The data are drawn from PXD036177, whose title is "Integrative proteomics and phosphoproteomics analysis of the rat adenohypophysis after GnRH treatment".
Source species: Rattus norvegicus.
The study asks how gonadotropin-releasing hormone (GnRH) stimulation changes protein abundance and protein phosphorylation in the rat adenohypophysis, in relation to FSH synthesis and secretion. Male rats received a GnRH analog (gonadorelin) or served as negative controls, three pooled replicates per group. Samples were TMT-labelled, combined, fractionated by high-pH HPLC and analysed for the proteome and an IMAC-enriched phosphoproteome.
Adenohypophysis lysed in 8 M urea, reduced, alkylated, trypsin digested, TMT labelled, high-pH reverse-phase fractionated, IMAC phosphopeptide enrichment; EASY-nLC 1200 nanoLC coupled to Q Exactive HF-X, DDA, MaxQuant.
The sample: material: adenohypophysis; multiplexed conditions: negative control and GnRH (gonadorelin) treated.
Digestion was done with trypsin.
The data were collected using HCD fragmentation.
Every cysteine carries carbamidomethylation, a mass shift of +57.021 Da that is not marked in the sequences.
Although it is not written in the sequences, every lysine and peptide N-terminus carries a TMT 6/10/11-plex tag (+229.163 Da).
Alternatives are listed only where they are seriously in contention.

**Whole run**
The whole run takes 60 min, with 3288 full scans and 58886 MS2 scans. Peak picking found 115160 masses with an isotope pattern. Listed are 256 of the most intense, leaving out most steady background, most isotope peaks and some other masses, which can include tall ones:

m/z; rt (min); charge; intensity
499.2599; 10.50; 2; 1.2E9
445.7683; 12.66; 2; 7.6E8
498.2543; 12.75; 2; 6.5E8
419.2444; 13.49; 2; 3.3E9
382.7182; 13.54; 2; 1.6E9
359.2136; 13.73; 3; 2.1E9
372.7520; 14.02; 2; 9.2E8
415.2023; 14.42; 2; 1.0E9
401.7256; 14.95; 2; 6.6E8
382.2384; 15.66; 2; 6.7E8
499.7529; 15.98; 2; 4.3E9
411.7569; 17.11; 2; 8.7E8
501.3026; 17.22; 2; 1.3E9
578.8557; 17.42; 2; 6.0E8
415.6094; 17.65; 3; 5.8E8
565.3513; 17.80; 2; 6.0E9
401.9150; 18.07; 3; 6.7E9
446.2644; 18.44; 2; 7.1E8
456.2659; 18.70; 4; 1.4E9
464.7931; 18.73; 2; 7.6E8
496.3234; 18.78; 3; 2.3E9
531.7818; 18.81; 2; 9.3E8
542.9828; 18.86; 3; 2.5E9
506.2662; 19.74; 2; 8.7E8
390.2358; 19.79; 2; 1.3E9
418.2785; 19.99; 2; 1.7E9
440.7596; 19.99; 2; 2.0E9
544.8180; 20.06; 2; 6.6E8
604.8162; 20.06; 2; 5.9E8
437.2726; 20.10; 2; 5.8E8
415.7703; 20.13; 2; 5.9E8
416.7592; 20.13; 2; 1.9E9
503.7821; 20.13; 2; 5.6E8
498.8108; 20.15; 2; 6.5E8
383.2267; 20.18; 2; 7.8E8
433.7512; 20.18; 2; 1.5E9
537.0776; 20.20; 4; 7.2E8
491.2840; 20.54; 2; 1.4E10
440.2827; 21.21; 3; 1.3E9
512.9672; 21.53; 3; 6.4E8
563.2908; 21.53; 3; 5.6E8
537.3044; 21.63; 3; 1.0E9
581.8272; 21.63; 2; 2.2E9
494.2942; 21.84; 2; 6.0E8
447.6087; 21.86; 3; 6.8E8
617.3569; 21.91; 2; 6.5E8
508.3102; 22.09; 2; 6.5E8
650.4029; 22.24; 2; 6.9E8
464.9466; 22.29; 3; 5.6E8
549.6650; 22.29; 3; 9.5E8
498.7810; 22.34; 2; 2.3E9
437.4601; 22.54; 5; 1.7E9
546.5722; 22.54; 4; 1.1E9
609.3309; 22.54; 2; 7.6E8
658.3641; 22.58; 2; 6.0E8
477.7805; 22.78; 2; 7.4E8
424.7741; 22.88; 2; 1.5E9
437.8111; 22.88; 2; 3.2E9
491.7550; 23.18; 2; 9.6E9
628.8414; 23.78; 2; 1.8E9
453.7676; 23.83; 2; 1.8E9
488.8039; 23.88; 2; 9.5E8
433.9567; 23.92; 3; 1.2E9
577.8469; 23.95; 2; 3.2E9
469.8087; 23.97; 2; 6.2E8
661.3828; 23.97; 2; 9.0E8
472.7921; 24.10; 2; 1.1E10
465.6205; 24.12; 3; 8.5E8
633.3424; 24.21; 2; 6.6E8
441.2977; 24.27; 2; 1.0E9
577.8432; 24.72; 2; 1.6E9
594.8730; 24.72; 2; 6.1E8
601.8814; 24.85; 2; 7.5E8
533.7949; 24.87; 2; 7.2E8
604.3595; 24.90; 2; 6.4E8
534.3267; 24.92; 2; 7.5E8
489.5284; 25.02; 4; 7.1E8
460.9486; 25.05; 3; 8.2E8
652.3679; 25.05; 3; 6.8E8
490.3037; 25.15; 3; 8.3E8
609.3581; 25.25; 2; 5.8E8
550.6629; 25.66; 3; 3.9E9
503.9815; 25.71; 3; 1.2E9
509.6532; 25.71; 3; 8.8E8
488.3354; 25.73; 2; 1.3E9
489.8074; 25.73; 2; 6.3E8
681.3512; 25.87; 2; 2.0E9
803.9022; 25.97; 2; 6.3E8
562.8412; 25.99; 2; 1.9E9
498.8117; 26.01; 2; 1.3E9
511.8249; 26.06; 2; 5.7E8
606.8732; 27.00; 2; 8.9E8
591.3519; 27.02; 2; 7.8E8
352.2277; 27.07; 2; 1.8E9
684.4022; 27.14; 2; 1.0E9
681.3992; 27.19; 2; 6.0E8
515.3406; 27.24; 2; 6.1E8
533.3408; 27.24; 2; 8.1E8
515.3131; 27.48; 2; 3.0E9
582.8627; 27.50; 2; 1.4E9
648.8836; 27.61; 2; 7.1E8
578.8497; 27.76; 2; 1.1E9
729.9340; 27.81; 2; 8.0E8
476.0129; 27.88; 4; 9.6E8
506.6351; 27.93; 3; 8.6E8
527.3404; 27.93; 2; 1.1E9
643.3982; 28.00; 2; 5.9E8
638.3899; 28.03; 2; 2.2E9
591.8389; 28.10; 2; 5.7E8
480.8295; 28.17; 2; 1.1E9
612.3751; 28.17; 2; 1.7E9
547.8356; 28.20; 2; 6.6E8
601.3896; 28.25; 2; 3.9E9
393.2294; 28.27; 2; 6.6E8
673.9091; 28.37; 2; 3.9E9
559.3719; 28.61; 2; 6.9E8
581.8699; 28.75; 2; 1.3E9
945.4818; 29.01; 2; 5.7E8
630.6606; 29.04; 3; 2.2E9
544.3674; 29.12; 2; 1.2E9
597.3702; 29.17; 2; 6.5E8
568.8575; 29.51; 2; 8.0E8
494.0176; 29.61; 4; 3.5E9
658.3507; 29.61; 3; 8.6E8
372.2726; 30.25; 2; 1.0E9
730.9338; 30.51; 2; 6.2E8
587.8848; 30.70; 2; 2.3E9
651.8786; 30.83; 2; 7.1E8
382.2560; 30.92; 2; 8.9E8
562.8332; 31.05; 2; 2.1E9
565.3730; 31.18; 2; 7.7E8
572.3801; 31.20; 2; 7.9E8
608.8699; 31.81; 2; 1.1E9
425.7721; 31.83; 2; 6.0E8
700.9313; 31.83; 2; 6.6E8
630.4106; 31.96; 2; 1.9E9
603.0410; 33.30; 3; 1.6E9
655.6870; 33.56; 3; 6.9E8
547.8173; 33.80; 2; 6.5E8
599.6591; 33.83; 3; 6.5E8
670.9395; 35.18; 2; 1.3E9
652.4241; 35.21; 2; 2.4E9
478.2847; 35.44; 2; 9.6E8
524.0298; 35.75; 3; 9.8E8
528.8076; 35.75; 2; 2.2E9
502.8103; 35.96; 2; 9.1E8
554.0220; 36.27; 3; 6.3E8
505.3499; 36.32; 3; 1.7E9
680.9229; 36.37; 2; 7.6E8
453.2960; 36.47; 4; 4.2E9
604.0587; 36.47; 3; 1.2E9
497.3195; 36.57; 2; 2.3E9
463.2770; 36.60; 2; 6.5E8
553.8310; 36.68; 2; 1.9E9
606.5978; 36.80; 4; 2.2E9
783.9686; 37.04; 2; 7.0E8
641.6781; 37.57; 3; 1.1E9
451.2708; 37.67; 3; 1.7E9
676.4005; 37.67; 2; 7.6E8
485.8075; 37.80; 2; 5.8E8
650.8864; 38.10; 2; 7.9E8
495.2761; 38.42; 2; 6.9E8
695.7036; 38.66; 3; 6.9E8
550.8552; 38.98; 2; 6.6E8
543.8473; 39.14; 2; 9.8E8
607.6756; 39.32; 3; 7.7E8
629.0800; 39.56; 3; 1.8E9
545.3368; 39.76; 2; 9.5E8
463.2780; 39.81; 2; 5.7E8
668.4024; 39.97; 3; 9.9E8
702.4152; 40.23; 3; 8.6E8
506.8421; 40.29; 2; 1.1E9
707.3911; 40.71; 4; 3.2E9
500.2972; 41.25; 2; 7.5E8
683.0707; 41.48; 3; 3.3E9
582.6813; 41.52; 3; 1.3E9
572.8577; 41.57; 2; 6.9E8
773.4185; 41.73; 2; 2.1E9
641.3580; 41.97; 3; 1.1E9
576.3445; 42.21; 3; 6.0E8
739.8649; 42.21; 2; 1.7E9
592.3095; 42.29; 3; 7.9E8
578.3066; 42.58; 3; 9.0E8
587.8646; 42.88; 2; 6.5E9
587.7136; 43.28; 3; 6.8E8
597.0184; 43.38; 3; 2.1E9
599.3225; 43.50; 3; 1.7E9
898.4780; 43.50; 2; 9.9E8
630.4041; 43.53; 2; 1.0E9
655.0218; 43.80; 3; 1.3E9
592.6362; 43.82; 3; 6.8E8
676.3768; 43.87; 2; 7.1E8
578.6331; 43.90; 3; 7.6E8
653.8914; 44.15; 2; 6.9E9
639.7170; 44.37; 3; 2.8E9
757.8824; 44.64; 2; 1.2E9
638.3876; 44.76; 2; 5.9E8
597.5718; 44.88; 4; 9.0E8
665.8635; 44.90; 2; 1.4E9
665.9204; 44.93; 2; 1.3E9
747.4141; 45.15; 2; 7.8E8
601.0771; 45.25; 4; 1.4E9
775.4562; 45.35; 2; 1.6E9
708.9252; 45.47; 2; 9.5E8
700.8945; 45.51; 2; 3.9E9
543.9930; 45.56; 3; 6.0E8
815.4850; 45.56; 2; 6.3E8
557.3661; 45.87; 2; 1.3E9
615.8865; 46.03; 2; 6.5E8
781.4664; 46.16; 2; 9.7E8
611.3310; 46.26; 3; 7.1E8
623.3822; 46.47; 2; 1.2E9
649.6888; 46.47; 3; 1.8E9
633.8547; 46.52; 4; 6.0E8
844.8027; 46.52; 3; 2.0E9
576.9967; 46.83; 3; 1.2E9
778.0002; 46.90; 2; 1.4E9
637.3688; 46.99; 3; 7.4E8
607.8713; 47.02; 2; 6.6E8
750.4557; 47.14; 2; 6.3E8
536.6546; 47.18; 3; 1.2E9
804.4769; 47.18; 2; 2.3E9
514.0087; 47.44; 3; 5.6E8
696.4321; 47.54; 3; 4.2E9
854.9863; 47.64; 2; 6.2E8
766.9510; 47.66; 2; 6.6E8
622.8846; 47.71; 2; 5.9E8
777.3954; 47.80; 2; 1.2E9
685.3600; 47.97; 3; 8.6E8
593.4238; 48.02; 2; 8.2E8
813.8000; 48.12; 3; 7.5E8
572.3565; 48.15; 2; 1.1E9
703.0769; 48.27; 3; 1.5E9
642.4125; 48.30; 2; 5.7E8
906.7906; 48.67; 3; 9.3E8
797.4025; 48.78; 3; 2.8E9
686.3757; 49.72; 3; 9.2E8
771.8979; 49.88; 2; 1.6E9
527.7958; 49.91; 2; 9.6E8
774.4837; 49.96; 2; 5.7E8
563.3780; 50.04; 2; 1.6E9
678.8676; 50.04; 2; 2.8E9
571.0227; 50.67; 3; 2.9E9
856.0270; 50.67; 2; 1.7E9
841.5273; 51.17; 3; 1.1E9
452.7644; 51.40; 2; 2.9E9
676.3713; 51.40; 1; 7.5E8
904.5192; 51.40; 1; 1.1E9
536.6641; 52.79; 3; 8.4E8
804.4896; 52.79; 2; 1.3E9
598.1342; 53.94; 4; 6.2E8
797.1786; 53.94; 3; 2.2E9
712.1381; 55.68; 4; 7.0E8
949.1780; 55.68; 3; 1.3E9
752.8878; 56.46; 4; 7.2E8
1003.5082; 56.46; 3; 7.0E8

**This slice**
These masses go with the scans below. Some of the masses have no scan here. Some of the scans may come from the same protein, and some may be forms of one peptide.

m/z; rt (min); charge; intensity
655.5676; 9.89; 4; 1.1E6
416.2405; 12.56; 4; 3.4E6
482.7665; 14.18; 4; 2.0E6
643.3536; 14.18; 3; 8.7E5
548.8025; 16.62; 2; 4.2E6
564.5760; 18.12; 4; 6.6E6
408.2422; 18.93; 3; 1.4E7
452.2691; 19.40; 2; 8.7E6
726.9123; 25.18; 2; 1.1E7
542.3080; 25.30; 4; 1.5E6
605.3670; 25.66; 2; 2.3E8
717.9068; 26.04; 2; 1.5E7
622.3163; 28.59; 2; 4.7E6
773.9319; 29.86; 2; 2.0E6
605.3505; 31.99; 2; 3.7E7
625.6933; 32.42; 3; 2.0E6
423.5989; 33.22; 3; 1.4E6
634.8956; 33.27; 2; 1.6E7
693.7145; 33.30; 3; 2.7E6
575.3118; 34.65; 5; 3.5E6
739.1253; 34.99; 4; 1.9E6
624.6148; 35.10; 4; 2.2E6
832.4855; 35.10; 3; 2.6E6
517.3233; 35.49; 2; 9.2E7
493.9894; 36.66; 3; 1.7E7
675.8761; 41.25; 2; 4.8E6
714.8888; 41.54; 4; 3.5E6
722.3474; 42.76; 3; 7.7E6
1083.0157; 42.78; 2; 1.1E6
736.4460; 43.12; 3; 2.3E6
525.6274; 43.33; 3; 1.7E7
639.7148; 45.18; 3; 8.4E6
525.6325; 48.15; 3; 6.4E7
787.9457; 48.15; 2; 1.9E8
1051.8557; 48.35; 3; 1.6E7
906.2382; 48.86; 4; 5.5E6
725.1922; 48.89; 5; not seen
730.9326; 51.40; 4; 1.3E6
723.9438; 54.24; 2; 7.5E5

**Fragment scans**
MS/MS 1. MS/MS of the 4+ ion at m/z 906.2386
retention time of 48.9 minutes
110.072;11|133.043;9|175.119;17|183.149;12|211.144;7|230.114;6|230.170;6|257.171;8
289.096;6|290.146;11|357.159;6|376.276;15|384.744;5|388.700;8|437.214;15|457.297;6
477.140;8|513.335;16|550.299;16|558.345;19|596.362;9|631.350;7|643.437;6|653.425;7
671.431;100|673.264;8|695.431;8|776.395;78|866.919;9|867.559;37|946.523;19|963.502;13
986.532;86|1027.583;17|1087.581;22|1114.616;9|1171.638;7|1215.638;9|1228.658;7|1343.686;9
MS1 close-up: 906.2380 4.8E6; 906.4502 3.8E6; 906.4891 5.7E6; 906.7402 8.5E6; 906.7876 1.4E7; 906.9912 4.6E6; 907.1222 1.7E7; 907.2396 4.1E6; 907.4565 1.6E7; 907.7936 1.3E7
What it could be:
#1 LDYDNIPTVVFSHPPIGTVGLTEDEAVHK (confidence 0.60)
Protein: Glutathione reductase (Gsr, P70619), if the peptide is right
Matched peaks: {"immonium H": 110.072, "intact tag": 230.170, "y2++": 257.171, "y1": 376.276, "y2": 513.335, "y16+++": 631.350, "y16++": 946.523, "b6": 963.502}

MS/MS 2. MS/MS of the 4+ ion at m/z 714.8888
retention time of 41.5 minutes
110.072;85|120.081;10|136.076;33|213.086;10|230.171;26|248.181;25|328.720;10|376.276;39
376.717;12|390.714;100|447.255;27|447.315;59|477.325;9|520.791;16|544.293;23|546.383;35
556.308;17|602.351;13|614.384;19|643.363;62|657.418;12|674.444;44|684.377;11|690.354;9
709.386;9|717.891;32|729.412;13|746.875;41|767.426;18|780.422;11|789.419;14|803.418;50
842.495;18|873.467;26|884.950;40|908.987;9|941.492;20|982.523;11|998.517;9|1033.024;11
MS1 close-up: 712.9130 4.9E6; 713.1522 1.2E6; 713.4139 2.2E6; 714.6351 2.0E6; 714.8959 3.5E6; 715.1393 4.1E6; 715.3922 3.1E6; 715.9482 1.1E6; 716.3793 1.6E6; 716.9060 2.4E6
What it could be:
#1 GGAEVHIFAPDVPQMHVIDHTK (confidence 0.99)
Protein: ES1 protein homolog, mitochondrial (P56571)
Matched peaks: {"immonium H": 110.072, "immonium F": 120.081, "internal PD": 213.086, "intact tag": 230.171, "y1": 376.276, "b6++": 390.714, "b7++": 447.255, "y2": 477.325, "b8++": 520.791, "b4": 544.293, "b9++": 556.308, "y3": 614.384, "b5": 643.363, "y10++": 717.891, "y4": 729.412, "y11++": 767.426, "b6": 780.422, "y5": 842.495, "y13++": 873.467, "y14++": 908.987, "y15++": 982.523}

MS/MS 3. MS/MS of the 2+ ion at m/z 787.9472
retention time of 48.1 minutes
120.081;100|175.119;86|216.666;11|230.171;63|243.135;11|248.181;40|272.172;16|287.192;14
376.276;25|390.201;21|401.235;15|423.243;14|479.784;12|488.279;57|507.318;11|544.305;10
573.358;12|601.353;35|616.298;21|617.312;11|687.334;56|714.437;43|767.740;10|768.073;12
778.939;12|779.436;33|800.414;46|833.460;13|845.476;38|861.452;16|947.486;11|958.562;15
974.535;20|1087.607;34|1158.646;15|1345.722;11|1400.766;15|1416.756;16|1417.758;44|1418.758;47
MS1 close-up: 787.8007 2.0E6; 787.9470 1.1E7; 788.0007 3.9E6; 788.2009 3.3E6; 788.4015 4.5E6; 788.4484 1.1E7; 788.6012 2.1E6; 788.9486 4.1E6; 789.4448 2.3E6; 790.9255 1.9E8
What it could be:
#1 GNSIIMLEALER (confidence 0.99)
Protein: Small nuclear ribonucleoprotein G (Snrpg, B5DEP7)
Matched peaks: {"y1": 175.119, "intact tag": 230.171, "internal LE": 243.135, "b1": 287.192, "b2": 401.235, "y4": 488.279, "a4": 573.358, "b4": 601.353, "b5": 714.437, "precursor-H2O++": 778.939, "precursor-NH3++": 779.436, "b6": 845.476, "y7": 861.452, "b7": 958.562, "y8": 974.535, "b8": 1087.607, "b9": 1158.646, "b11": 1400.766}

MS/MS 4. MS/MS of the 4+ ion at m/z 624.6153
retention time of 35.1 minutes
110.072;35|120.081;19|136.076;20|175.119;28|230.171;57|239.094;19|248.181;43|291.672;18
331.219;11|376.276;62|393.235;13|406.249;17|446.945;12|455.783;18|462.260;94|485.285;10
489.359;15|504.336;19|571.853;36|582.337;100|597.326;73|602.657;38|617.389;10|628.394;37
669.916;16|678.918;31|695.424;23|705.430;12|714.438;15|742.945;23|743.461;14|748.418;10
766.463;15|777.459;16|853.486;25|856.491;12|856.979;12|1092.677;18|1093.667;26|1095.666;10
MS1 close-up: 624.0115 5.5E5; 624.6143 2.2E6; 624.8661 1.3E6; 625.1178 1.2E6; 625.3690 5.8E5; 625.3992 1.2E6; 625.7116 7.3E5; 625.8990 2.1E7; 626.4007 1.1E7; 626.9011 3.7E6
What it could be:
#1 KAPGTQTLTAGSASALPGVGPR (confidence 0.99)
Protein: Oxysterol-binding protein (Osbpl7, A0ABK0L2K0)
Matched peaks: {"y1": 175.119, "intact tag": 230.171, "y6++": 291.672, "y5": 485.285, "b7++": 571.853, "y6": 582.337, "b8++": 628.394, "b9-H2O++": 669.916, "b9++": 678.918, "y7": 695.424, "b10-H2O++": 705.430, "b10++": 714.438, "b11++": 742.945, "y8": 766.463, "b12-H2O++": 777.459, "y9": 853.486, "b14-H2O++": 856.491, "b14-NH3++": 856.979}

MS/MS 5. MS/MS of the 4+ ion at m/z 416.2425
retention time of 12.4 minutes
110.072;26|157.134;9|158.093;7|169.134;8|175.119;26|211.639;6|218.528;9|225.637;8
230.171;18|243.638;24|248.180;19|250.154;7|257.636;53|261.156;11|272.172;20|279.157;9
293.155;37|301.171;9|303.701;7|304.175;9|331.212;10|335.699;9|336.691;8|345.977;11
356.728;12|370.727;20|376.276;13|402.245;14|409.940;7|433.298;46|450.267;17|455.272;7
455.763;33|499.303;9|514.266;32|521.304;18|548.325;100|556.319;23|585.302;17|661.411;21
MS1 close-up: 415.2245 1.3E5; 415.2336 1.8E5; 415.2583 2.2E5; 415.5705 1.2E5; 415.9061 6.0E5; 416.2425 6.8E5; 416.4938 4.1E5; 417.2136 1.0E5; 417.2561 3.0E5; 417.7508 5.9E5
What it could be: unidentified

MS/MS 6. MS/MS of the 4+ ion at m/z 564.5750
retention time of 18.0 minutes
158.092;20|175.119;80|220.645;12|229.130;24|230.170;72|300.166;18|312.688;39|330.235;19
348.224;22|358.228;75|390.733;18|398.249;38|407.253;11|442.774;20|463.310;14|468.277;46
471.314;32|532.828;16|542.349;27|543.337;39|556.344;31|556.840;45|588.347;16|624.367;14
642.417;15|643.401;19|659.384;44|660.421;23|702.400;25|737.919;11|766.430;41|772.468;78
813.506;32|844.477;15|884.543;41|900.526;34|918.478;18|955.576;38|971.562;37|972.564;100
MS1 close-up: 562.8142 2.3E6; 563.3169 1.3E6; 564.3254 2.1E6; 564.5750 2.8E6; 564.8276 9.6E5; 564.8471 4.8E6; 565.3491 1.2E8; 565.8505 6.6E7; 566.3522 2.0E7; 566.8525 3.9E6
What it could be:
#1 THVGVGAGAKPQDDSK picked at isotope +1 (confidence 0.99)
Protein: Armadillo repeat-containing X-linked protein 1 (Armcx1, Q5U310)
Matched peaks: {"intact tag": 230.170, "b4++": 312.688, "b6++": 390.733, "y2": 463.310, "b2": 468.277, "b4": 624.367, "y9++": 702.400, "y10++": 737.919, "y11++": 766.430, "b12-H2O++": 772.468, "y13++": 844.477, "y6": 918.478}

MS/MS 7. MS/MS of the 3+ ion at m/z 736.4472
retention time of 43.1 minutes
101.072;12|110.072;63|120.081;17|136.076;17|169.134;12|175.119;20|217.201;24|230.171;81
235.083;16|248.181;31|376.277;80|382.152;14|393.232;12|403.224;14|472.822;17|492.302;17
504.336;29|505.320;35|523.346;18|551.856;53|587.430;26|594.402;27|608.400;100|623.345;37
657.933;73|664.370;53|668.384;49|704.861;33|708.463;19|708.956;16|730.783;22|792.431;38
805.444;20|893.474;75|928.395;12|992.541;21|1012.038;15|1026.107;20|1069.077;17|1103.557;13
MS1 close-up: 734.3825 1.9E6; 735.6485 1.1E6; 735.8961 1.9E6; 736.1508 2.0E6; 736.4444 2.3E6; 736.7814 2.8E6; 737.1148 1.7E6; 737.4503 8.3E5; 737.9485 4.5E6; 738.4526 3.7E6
What it could be:
#1 KPLFTGLVTQCQK (confidence 0.99)
Protein: NAD(P)H-hydrate epimerase (Naxe, B0BNM1)
Matched peaks: {"immonium Q": 101.072, "immonium F": 120.081, "intact tag": 230.171, "y1": 376.277, "b4++": 472.822, "y2": 504.336, "b5++": 523.346, "b6++": 551.856, "b1": 587.430, "b7++": 608.400, "y9-H2O++": 623.345, "b8++": 657.933, "y3": 664.370, "b9++": 708.463, "y4": 792.431, "y5": 893.474, "y6": 992.541}

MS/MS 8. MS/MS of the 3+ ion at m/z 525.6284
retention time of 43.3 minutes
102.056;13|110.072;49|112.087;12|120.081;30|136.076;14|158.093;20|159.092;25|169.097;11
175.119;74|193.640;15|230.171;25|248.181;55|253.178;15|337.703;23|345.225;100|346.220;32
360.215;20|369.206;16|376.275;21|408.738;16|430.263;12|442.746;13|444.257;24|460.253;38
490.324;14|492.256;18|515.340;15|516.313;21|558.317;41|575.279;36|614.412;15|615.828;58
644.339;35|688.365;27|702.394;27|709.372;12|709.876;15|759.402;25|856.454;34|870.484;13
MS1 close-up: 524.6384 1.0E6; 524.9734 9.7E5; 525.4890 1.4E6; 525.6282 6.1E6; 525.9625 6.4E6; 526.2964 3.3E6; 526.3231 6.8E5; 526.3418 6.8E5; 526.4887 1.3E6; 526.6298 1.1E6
What it could be:
#1 RFWPAIDDGLR (confidence 0.99)
Protein: 5'-3' exonuclease PLD3 (Pld3, Q5FVH2)
Matched peaks: {"immonium R-NH3": 112.087, "immonium F": 120.081, "y1-NH3": 158.093, "immonium W": 159.092, "internal PA": 169.097, "y1": 175.119, "b1++": 193.640, "intact tag": 230.171, "y3": 345.225, "b3++": 360.215, "b4++": 408.738, "b5++": 444.257, "y4": 460.253, "b2-NH3": 516.313, "b7++": 558.317, "y5": 575.279, "b8++": 615.828, "b9++": 644.339, "y6": 688.365, "b3-NH3": 702.394, "y7": 759.402, "y8": 856.454, "b5-NH3": 870.484}

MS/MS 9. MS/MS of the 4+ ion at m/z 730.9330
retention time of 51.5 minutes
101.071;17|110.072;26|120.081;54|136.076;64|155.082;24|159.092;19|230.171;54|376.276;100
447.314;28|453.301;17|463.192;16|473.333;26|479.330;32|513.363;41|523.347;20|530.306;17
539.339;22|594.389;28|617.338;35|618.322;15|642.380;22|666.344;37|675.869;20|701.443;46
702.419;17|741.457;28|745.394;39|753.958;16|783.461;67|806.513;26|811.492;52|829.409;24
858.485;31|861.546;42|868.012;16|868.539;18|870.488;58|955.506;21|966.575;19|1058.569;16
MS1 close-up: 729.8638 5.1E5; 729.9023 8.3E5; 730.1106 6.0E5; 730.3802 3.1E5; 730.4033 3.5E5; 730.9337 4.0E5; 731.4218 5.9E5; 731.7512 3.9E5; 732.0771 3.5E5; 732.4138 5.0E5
What it could be:
#1 IAVSKPNGPLADLQSLLQSGAQVR (confidence 0.90)
Protein: 5'-3' exonuclease PLD3 (Pld3, Q5FVH2)
Matched peaks: {"immonium Q": 101.071, "intact tag": 230.171, "b5++": 479.330, "b3": 513.363, "y5": 530.306, "y6": 617.338, "y7": 745.394, "b12++": 811.492, "y8": 858.485, "b15-H2O++": 966.575}

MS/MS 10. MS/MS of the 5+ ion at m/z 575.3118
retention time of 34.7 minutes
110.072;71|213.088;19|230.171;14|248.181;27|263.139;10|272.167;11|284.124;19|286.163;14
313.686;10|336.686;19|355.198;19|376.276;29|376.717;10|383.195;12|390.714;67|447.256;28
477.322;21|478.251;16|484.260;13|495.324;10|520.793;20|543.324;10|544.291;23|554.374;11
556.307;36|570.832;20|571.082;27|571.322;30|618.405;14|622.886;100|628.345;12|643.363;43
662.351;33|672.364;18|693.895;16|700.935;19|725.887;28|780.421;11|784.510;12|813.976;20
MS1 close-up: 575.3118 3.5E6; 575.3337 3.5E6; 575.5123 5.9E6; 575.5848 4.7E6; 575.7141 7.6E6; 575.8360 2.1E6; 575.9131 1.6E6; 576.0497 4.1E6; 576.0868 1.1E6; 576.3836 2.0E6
Relative to scan 2, the neutral mass is about 16.00 Da heavier. Recurring here: that scan's b5, b6, b6++, b7++, b8++, b9++, y1 and y2. Moved by the same mass, divided by the ion's charge: scan 2's y10++ to 725.887.
What it could be:
#1 GGAEVHIFAPDVPQM(ox)HVIDHTK (confidence 0.90)
Protein: ES1 protein homolog, mitochondrial (P56571)
Matched peaks: {"immonium H": 110.072, "internal PD": 213.088, "intact tag": 230.171, "internal APD": 284.124, "y1": 376.276, "internal APDV": 383.195, "b6++": 390.714, "b7++": 447.256, "y2": 477.322, "y10+++": 484.260, "b8++": 520.793, "b4": 544.291, "b9++": 556.307, "b5": 643.363, "b11++": 662.351, "y10++": 725.887, "b6": 780.421}

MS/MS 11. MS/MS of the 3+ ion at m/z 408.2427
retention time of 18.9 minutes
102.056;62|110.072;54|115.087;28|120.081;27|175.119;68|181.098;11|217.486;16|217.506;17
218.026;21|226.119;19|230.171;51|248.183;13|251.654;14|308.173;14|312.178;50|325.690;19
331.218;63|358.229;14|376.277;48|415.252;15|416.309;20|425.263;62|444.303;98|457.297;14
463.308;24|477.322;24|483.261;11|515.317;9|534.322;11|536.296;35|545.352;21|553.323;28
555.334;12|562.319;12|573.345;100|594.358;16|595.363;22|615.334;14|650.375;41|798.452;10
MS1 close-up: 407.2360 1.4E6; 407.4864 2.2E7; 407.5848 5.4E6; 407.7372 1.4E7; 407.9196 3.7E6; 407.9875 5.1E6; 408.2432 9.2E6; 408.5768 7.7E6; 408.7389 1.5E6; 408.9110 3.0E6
What it could be:
#1 TIEPQIHR (confidence 0.99)
Protein: Tripartite motif-containing 66 (Trim66, F1M6Z0)
Matched peaks: {"immonium E": 102.056, "immonium H": 110.072, "y1": 175.119, "internal PQ": 226.119, "intact tag": 230.171, "y2": 312.178, "y5++": 325.690, "b1": 331.218, "a2": 416.309, "y3": 425.263, "b2": 444.303, "y4-NH3": 536.296, "a3": 545.352, "y4": 553.323, "b3-H2O": 555.334, "b3": 573.345, "y5": 650.375, "b5": 798.452}

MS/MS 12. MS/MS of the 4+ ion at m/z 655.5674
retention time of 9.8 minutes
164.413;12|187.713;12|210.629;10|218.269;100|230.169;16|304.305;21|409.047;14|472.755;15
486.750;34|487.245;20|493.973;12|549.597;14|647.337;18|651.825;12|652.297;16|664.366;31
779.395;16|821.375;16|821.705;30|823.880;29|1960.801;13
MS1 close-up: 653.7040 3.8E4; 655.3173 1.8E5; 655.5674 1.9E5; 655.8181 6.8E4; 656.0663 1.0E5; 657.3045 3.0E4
What it could be: unassigned

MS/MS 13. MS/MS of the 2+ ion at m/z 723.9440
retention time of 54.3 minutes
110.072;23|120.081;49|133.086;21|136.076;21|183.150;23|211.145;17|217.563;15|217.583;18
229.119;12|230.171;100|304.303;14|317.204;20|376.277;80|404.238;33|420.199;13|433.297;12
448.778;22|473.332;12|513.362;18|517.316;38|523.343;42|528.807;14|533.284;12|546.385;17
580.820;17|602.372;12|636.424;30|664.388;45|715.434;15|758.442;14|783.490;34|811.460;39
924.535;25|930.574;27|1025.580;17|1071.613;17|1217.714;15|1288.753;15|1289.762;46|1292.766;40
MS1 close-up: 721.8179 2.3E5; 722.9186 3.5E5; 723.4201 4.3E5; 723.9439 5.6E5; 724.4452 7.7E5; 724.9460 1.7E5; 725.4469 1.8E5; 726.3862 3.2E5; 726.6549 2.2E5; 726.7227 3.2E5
What it could be:
#1 SSLFFLFK (confidence 0.99)
Protein: Armadillo repeat-containing X-linked protein 1 (Armcx1, Q5U310)
Matched peaks: {"immonium F": 120.081, "intact tag": 230.171, "b1": 317.204, "y1": 376.277, "b2": 404.238, "b3": 517.316, "y2": 523.343, "y3": 636.424, "b4": 664.388, "precursor-NH3++": 715.434, "y4": 783.490, "b5": 811.460, "b6": 924.535, "y5": 930.574, "b7": 1071.613}

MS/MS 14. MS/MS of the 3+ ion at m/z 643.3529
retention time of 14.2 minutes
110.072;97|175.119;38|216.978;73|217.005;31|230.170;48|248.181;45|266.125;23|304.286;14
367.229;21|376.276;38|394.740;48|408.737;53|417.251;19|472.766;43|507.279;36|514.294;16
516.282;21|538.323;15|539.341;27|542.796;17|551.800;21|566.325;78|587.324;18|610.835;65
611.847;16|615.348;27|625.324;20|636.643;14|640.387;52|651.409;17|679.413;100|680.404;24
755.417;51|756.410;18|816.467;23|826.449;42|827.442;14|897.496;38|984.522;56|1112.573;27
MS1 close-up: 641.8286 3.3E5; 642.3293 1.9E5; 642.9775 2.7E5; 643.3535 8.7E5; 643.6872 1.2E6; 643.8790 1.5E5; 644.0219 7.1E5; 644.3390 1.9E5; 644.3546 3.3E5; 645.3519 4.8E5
What it could be:
#1 AQHLHQSAADTYK (confidence 0.75)
Matched peaks: {"immonium H": 110.072, "intact tag": 230.170, "internal QH": 266.125, "y1": 376.276, "b5++": 408.737, "b6++": 472.766, "b7-H2O++": 507.279, "b7++": 516.282, "a3": 538.323, "y2": 539.341, "b8-H2O++": 542.796, "b8++": 551.800, "b3": 566.325, "b9++": 587.324, "y9++": 625.324, "y3": 640.387, "b4": 679.413, "y4": 755.417, "b5": 816.467, "y5": 826.449, "y6": 897.496, "y7": 984.522, "y8": 1112.573}

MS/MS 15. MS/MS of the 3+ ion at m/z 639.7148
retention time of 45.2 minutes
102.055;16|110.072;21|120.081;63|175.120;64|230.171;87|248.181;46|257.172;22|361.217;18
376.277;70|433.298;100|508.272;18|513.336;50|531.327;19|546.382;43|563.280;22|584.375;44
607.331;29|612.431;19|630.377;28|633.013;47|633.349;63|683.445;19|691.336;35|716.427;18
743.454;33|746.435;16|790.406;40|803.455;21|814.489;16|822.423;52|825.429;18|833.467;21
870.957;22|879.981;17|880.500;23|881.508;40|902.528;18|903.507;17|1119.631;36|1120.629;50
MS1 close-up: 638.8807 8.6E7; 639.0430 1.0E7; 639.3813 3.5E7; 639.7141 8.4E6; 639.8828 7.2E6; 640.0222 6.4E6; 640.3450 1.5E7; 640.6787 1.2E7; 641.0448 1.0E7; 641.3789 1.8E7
What it could be:
#1 MLLESVTTQVAHK picked at isotope +2 (confidence 0.99)
Protein: Tripartite motif-containing 66 (Trim66, F1M6Z0)
Matched peaks: {"immonium E": 102.055, "immonium H": 110.072, "intact tag": 230.171, "y2++": 257.172, "b1": 361.217, "y1": 376.277, "y2": 513.336, "y3": 584.375, "y4": 683.445, "b4": 716.427, "b5": 803.455, "b6": 902.528}

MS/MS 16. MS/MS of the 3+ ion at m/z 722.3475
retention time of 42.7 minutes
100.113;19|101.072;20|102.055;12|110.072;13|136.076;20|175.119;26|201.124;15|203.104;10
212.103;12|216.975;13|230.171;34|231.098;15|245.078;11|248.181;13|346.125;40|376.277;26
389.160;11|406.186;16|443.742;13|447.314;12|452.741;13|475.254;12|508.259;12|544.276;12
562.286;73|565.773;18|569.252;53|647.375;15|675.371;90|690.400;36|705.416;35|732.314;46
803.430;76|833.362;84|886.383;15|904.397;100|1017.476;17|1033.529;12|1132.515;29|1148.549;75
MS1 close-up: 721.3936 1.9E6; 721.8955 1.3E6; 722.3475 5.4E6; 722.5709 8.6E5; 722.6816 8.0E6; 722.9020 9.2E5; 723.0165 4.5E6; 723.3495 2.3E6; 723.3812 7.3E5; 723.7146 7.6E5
What it could be:
#1 MNSLQTEDIATYYCAR (confidence 0.99)
Protein: Ig-like domain-containing protein (A0ABK0L1R8)
Matched peaks: {"immonium Q": 101.072, "immonium E": 102.055, "immonium Y": 136.076, "y1": 175.119, "internal SL": 201.124, "internal TE-CO": 203.104, "intact tag": 230.171, "internal TE": 231.098, "internal ED": 245.078, "internal TED": 346.125, "y3-NH3": 389.160, "y3": 406.186, "b2": 475.254, "b3-H2O": 544.276, "b3": 562.286, "y4": 569.252, "a4": 647.375, "b4": 675.371, "y5": 732.314, "b5": 803.430, "y6": 833.362, "y7-H2O": 886.383, "y7": 904.397, "y8": 1017.476, "b7": 1033.529, "y9": 1132.515, "b8": 1148.549}

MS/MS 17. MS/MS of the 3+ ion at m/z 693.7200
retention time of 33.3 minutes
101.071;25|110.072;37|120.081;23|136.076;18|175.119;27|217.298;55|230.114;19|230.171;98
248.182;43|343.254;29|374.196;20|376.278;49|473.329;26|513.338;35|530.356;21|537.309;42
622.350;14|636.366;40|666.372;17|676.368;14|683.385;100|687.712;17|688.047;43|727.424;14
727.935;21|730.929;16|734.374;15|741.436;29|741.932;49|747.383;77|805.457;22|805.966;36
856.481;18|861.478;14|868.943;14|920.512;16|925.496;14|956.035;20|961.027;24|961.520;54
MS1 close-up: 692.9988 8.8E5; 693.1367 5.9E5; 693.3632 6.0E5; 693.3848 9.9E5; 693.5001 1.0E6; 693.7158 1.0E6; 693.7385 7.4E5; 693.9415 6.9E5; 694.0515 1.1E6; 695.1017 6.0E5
What it could be:
#1 DLPEFGTQGGVHVHK (confidence 0.60)
Protein: Xylulose kinase (Xylb, Q3MIF4), if the peptide is right
Matched peaks: {"immonium Q": 101.071, "immonium H": 110.072, "immonium F": 120.081, "intact tag": 230.171, "internal HVH": 374.196, "y1": 376.278, "y2": 513.338, "y8-NH3++": 537.309, "b4-H2O": 666.372, "precursor-H2O+++": 687.712, "precursor-NH3+++": 688.047, "b12++": 734.374}

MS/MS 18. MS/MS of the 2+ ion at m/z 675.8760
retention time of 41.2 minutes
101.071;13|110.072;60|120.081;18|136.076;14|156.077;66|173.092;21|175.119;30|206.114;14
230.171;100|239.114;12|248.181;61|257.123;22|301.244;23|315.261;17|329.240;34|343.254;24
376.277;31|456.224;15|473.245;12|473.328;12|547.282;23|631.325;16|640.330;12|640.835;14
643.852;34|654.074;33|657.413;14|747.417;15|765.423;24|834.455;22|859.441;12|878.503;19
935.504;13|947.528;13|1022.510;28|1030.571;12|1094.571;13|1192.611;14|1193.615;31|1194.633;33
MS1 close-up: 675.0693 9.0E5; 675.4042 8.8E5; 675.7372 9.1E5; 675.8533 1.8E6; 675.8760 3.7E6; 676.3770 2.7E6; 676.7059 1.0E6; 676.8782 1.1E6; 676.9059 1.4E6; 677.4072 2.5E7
What it could be:
#1 VYLCLPNSR (confidence 0.99)
Protein: CWF19 like cell cycle control factor 2 (Cwf19l2, A0ABK0M071)
Matched peaks: {"immonium Y": 136.076, "y1": 175.119, "intact tag": 230.171, "a1": 301.244, "b1": 329.240, "y4-NH3": 456.224, "y4": 473.245, "b4-H2O": 747.417, "b4": 765.423, "y7": 859.441, "b5": 878.503, "y8": 1022.510}

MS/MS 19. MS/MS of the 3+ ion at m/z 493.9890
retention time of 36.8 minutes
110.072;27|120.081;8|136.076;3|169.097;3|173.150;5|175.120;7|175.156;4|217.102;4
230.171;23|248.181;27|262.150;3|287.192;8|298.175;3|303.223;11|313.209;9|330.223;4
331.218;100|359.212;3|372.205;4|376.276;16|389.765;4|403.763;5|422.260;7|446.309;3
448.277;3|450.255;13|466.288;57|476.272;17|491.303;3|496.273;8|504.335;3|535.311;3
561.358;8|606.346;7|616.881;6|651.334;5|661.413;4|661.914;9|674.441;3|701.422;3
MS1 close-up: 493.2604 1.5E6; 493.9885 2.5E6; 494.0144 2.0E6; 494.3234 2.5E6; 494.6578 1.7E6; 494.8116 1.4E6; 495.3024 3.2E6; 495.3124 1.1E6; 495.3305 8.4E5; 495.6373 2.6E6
What it could be: no confident match

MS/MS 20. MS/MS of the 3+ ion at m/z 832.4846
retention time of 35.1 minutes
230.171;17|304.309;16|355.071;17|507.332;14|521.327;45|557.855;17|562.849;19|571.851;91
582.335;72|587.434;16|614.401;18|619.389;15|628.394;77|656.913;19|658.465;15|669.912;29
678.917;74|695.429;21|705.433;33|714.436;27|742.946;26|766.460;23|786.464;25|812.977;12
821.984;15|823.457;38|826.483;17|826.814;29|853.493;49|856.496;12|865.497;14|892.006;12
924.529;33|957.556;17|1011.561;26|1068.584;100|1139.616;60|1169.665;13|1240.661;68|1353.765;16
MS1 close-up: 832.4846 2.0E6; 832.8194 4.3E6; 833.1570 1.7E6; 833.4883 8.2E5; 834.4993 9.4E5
The same neutral mass as scan 4, at another charge and at about the same time. Shared peaks include that scan's b8++, b9++, b10++, b11++, y6, y7, y8 and y9.
What it could be:
#1 KAPGTQTLTAGSASALPGVGPR (confidence 0.99)
Protein: Oxysterol-binding protein (Osbpl7, A0ABK0L2K0)
Matched peaks: {"intact tag": 230.171, "b6++": 521.327, "b7-H2O++": 562.849, "b7++": 571.851, "y6": 582.335, "b1": 587.434, "b8-H2O++": 619.389, "b8++": 628.394, "b2": 658.465, "b9-H2O++": 669.912, "b9++": 678.917, "y7": 695.429, "b10-H2O++": 705.433, "b10++": 714.436, "b11++": 742.946, "y8": 766.460, "b12++": 786.464, "b13-H2O++": 812.977, "b13++": 821.984, "precursor-H2O+++": 826.483, "precursor-NH3+++": 826.814, "y9": 853.493, "b14-H2O++": 856.496, "b14++": 865.497, "b15-H2O++": 892.006, "y10": 924.529, "b16++": 957.556, "y11": 1011.561, "y12": 1068.584, "y13": 1139.616, "y14": 1240.661, "y15": 1353.765}

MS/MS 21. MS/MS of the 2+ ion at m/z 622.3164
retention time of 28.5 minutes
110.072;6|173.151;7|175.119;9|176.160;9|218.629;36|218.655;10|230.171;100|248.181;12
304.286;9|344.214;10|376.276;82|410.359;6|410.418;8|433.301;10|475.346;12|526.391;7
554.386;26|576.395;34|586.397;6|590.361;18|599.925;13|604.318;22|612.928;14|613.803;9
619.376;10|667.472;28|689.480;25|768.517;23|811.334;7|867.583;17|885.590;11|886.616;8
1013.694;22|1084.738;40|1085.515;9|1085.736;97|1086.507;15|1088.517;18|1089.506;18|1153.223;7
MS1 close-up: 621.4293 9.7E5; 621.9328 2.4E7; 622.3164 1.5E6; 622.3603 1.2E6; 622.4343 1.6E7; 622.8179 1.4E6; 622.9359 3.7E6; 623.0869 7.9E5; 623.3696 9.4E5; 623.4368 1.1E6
What it could be: no peptide assigned

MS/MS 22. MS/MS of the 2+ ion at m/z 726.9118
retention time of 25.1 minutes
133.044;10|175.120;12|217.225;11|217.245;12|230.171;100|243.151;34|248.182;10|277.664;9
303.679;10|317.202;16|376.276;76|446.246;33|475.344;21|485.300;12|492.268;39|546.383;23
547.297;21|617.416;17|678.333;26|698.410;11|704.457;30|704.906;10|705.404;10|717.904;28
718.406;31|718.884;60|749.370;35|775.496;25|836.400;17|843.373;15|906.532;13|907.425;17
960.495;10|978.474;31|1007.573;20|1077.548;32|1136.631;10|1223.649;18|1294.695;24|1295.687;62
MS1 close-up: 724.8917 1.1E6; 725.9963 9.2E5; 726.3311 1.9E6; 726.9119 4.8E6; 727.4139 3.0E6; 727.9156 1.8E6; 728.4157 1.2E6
What it could be:
#1 SETMASAAVK (confidence 0.99)
Protein: NAD(P)H-hydrate epimerase (Naxe, B0BNM1)
Matched peaks: {"intact tag": 230.171, "b1": 317.202, "y1": 376.276, "b2": 446.246, "y2": 475.344, "y3": 546.383, "b3": 547.297, "y4": 617.416, "b4": 678.333, "y5": 704.457, "precursor-H2O++": 717.904, "precursor-NH3++": 718.406, "b5": 749.370, "y6": 775.496, "b6": 836.400, "y7": 906.532, "b7": 907.425, "b8": 978.474, "y8": 1007.573, "b9": 1077.548, "y9": 1136.631}

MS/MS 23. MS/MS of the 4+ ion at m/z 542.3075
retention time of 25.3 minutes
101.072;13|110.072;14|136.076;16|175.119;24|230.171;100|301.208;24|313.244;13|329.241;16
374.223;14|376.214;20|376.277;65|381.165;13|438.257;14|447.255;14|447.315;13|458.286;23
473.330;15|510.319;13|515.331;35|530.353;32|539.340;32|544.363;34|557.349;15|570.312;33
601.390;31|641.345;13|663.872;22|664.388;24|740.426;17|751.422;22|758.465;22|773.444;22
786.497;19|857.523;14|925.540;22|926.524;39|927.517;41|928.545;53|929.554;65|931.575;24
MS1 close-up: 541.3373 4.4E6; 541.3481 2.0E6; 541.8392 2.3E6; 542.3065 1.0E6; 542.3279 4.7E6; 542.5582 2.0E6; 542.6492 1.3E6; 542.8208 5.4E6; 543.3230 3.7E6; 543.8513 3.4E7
What it could be:
#1 KPSVDNSASAPDYK (confidence 0.60)
Protein: Supervillin (Svil, A0A8I6GFU3), if the peptide is right
Matched peaks: {"immonium Y": 136.076, "intact tag": 230.171, "y4++": 376.214, "y1": 376.277, "y2": 539.340, "b9-H2O++": 663.872, "y4": 751.422}

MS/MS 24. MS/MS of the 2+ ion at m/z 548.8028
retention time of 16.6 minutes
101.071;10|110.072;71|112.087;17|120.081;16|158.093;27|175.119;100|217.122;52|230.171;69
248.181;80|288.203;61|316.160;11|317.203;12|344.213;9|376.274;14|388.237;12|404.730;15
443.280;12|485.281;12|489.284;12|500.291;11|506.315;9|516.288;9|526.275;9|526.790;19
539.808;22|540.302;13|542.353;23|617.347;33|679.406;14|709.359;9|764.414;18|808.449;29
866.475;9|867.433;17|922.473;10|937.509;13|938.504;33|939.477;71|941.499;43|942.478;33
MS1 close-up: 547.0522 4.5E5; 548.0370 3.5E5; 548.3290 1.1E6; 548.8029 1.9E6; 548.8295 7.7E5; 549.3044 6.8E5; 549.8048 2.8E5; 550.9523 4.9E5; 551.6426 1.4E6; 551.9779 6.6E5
What it could be:
#1 SATQFTGR (confidence 0.99)
Protein: NAD(P)H-hydrate epimerase (Naxe, B0BNM1)
Matched peaks: {"immonium Q": 101.071, "immonium R-NH3": 112.087, "immonium F": 120.081, "y1-NH3": 158.093, "y1": 175.119, "intact tag": 230.171, "y3-NH3": 316.160, "b1": 317.203, "b2": 388.237, "b3": 489.284, "b4": 617.347, "y6": 709.359, "b5": 764.414, "b7": 922.473}

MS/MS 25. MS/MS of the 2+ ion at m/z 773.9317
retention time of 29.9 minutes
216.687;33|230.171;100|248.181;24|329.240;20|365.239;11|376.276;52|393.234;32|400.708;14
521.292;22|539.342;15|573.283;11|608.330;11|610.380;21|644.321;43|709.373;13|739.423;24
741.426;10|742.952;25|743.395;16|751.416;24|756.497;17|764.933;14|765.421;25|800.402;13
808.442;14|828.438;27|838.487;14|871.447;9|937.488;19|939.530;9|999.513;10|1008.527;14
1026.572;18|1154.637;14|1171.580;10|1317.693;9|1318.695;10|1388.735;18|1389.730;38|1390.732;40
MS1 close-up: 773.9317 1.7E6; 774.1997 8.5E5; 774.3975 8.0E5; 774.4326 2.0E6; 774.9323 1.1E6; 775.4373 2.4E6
What it could be:
#1 YQSTVEAYK (confidence 0.99)
Protein: Dicarboxylate carrier UCP2 (Ucp2, P56500)
Matched peaks: {"intact tag": 230.171, "a1": 365.239, "y1": 376.276, "b1": 393.234, "b2": 521.292, "y2": 539.342, "b3": 608.330, "y3": 610.380, "b4": 709.373, "y4": 739.423, "precursor-H2O++": 764.933, "precursor-NH3++": 765.421, "b5": 808.442, "y5": 838.487, "b6": 937.488, "y6": 939.530, "b7": 1008.527, "y7": 1026.572, "y8": 1154.637, "b8": 1171.580}

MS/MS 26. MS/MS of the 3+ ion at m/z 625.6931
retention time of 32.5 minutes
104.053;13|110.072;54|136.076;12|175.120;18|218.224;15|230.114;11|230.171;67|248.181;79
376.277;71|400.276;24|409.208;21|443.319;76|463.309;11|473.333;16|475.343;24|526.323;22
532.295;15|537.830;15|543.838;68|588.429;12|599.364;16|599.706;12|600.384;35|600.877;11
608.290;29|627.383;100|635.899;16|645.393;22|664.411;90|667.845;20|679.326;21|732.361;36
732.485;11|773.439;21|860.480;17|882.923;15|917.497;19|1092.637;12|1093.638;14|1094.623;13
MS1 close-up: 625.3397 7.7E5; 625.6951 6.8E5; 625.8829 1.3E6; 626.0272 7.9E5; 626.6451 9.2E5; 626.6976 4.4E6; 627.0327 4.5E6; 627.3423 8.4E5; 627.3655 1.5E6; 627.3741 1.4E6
What it could be:
#1 SNTIQSGPEGSLVK (confidence 0.99)
Protein: Volume-regulated anion channel subunit LRRC8C (Lrrc8c, Q498T9)
Matched peaks: {"intact tag": 230.171, "y1": 376.277, "y2": 475.343, "b3": 532.295, "y3": 588.429, "y5": 732.485, "b5": 773.439, "b6": 860.480, "b7": 917.497}

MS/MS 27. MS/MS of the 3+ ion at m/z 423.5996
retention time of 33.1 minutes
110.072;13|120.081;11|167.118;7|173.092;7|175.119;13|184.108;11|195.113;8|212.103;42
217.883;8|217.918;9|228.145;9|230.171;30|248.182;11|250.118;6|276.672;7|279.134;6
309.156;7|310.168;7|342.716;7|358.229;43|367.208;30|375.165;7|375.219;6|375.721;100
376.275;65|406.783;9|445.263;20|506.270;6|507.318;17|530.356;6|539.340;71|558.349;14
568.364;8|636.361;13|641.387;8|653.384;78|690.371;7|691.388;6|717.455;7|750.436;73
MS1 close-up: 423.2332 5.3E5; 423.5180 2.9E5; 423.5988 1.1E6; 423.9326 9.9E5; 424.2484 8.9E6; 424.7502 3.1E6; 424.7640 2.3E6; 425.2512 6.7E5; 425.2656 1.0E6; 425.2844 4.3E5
What it could be:
#1 QPPPLMK (confidence 0.98)
Protein: Tumor protein p53-inducible protein 11 (Tp53i11, B3DMA0)
Matched peaks: {"intact tag": 230.171, "b1": 358.229, "y1": 376.275, "y2": 507.318, "y4": 717.455}

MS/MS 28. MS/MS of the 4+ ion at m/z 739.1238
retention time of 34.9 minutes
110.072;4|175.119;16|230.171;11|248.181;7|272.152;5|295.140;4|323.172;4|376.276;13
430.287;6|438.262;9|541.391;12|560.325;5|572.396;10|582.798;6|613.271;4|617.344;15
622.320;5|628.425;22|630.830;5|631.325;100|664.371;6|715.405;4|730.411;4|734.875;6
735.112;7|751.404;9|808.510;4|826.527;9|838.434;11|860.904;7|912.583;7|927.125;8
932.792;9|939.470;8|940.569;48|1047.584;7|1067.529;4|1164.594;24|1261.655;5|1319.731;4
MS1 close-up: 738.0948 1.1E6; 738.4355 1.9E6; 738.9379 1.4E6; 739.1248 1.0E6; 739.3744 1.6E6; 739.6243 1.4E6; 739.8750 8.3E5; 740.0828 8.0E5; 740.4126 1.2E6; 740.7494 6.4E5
What it could be:
#1 AGCKPFNPVLGETYECERPDR (confidence 0.90)
Protein: Oxysterol-binding protein (Osbpl7, A0ABK0L2K0)
Matched peaks: {"y1": 175.119, "intact tag": 230.171, "y4++": 272.152, "b4++": 438.262, "b6++": 560.325, "y9++": 613.271, "b7++": 617.344, "b9++": 715.405, "precursor-NH3++++": 734.875, "y14++": 860.904, "b20+++": 927.125}

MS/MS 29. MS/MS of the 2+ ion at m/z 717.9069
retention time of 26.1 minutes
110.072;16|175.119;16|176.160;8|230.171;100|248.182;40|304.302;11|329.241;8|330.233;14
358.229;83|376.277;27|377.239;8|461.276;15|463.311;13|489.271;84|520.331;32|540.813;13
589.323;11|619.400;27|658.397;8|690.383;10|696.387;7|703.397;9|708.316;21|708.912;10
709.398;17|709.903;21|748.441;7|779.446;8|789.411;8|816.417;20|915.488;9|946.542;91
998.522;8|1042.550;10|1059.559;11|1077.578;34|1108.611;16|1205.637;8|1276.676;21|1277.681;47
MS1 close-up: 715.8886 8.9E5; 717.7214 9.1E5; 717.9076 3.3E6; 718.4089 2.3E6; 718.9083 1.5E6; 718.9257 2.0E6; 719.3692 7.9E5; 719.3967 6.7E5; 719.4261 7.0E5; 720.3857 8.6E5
What it could be:
#1 QMPTEVGSK (confidence 0.99)
Protein: FUN14 domain-containing protein 2 (Fundc2, A0ABK0L7N0)
Matched peaks: {"intact tag": 230.171, "a1": 330.233, "b1": 358.229, "y1": 376.277, "a2": 461.276, "y2": 463.311, "b2": 489.271, "y3": 520.331, "y4": 619.400, "precursor-NH3++": 709.398, "precursor-NH3++ isotope": 709.903, "y5": 748.441, "b5": 816.417, "b6": 915.488, "y7": 946.542, "y8": 1077.578}

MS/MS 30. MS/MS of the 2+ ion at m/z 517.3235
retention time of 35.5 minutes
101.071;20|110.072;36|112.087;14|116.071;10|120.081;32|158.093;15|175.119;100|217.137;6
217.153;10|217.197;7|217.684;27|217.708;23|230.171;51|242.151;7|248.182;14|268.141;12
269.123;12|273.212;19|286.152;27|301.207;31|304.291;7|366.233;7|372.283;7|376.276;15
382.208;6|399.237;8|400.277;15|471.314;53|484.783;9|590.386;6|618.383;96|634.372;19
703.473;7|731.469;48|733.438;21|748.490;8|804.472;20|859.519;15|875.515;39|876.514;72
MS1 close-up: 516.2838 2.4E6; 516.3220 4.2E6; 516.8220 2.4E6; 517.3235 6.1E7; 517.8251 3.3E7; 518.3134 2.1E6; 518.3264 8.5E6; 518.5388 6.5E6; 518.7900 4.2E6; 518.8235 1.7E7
What it could be:
#1 AVAFLQR (confidence 0.85)
Matched peaks: {"immonium Q": 101.071, "immonium R-NH3": 112.087, "immonium F": 120.081, "y1-NH3": 158.093, "y1": 175.119, "intact tag": 230.171, "internal LQ": 242.151, "a1": 273.212, "y2-NH3": 286.152, "b1": 301.207, "a2": 372.283, "y3-NH3": 399.237, "b2": 400.277, "b3": 471.314, "a4": 590.386, "b4": 618.383, "y5": 634.372, "a5": 703.473, "b5": 731.469, "y6": 733.438, "b6": 859.519}

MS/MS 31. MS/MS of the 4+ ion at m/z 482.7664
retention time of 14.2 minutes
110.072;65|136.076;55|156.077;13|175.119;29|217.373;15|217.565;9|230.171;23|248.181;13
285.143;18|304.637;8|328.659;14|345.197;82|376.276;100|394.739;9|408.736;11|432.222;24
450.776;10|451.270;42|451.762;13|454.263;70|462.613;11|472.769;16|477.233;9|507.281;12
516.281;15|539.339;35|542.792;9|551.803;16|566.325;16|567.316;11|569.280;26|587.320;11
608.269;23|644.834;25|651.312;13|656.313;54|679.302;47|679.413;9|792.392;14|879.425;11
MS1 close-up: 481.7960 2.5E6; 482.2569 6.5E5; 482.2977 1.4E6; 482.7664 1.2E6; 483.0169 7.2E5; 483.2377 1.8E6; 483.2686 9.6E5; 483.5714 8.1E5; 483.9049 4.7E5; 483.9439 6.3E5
What it could be:
#1 AQHLHQSAADTYK (confidence 0.75)
Matched peaks: {"immonium H": 110.072, "immonium Y": 136.076, "intact tag": 230.171, "y1": 376.276, "b5++": 408.736, "b6++": 472.769, "b7-H2O++": 507.281, "b7++": 516.281, "y2": 539.339, "b8-H2O++": 542.792, "b8++": 551.803, "b3": 566.325, "b9++": 587.320, "b10++": 644.834, "b4": 679.413}

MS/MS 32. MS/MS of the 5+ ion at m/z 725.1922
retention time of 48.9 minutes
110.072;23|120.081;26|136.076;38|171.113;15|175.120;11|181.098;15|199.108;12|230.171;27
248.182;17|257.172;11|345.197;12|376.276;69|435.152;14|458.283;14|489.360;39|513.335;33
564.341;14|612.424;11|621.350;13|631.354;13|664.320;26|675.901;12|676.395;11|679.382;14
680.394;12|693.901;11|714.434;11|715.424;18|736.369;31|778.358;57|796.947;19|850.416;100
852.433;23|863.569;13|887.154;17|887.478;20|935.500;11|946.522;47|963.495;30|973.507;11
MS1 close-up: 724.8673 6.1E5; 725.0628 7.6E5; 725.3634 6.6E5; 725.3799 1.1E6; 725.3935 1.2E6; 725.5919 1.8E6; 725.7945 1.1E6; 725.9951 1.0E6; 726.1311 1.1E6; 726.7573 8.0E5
What it could be:
#1 LDYDNIPTVVFSHPPIGTVGLTEDEAVHK (confidence 0.90)
Protein: Glutathione reductase (Gsr, P70619)
Matched peaks: {"immonium H": 110.072, "immonium F": 120.081, "immonium Y": 136.076, "internal IG": 171.113, "internal PT-H2O": 181.098, "internal PT": 199.108, "intact tag": 230.171, "y2++": 257.172, "y1": 376.276, "b2": 458.283, "y2": 513.335, "b3": 621.350, "y16+++": 631.354, "b4": 736.369, "b5": 850.416, "y23+++": 887.154, "a6": 935.500, "y16++": 946.522, "b6": 963.495}

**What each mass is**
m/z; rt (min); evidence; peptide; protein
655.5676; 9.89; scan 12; unknown; -
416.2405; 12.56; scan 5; unknown; -
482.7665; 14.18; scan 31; AQHLHQSAADTYK (uncertain); -
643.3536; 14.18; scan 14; AQHLHQSAADTYK (uncertain); -
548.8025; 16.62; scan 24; SATQFTGR; Naxe
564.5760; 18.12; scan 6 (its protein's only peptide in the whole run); THVGVGAGAKPQDDSK picked at isotope +1; Armcx1 (rests on one peptide)
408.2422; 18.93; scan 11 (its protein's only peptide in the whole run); TIEPQIHR; Trim66 (rests on one peptide)
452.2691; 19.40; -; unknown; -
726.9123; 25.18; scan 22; SETMASAAVK; Naxe
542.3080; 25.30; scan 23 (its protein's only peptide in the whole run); KPSVDNSASAPDYK (uncertain); Svil, if the peptide is right (rests on one peptide)
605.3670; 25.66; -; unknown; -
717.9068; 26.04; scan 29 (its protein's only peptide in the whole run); QMPTEVGSK; Fundc2 (rests on one peptide)
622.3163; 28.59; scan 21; unknown; -
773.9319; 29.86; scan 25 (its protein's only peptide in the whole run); YQSTVEAYK; Ucp2 (rests on one peptide)
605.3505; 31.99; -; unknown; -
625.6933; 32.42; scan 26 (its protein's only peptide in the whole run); SNTIQSGPEGSLVK; Lrrc8c (rests on one peptide)
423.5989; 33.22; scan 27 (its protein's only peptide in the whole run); QPPPLMK; Tp53i11 (rests on one peptide)
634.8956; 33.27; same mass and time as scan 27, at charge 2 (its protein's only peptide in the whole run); QPPPLMK; Tp53i11 (rests on one peptide)
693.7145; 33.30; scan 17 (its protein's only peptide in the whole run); DLPEFGTQGGVHVHK (uncertain); Xylb, if the peptide is right (rests on one peptide)
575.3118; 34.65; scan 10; GGAEVHIFAPDVPQM(ox)HVIDHTK; ES1 protein homolog, mitochondrial (P56571)
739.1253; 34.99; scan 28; AGCKPFNPVLGETYECERPDR; Osbpl7
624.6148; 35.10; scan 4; KAPGTQTLTAGSASALPGVGPR; Osbpl7
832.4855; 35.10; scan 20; KAPGTQTLTAGSASALPGVGPR; Osbpl7
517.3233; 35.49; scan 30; AVAFLQR; -
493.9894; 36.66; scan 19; unknown; -
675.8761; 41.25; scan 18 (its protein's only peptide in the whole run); VYLCLPNSR; Cwf19l2 (rests on one peptide)
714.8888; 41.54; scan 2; GGAEVHIFAPDVPQMHVIDHTK; ES1 protein homolog, mitochondrial (P56571)
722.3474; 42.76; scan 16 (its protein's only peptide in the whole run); MNSLQTEDIATYYCAR; Ig-like domain-containing protein (A0ABK0L1R8) (rests on one peptide)
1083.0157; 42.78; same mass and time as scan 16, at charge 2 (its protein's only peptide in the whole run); MNSLQTEDIATYYCAR; Ig-like domain-containing protein (A0ABK0L1R8) (rests on one peptide)
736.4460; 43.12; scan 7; KPLFTGLVTQCQK; Naxe
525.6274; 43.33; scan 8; RFWPAIDDGLR; Pld3
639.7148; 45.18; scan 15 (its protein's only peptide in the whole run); MLLESVTTQVAHK picked at isotope +2; Trim66 (rests on one peptide)
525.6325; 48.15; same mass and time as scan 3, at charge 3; GNSIIMLEALER; Snrpg
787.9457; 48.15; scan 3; GNSIIMLEALER; Snrpg
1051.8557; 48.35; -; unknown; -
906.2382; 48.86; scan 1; LDYDNIPTVVFSHPPIGTVGLTEDEAVHK (uncertain); Gsr, if the peptide is right
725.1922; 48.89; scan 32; LDYDNIPTVVFSHPPIGTVGLTEDEAVHK; Gsr
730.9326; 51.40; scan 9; IAVSKPNGPLADLQSLLQSGAQVR; Pld3
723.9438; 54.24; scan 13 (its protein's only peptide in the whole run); SSLFFLFK; Armcx1 (rests on one peptide)

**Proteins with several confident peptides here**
- Scans 4, 20 and 28: 2 peptides of Oxysterol-binding protein (Osbpl7, A0ABK0L2K0). These scans cover residues 155-176 and 546-566 of its 837 residues.
- Scans 6 and 13: 2 peptides of Armadillo repeat-containing X-linked protein 1 (Armcx1, Q5U310). These scans cover residues 68-83 and 423-430 of its 461 residues.
- Scans 7, 22 and 24: 3 peptides of NAD(P)H-hydrate epimerase (Naxe, B0BNM1). These scans cover residues 43-52, 142-154 and 241-248 of its 282 residues.
- Scans 8 and 9: 2 peptides of 5'-3' exonuclease PLD3 (Pld3, Q5FVH2). These scans cover residues 163-186 and 338-348 of its 488 residues.
- Scans 11 and 15: 2 peptides of Tripartite motif-containing 66 (Trim66, F1M6Z0). These scans cover residues 215-227 and 751-758 of its 1354 residues.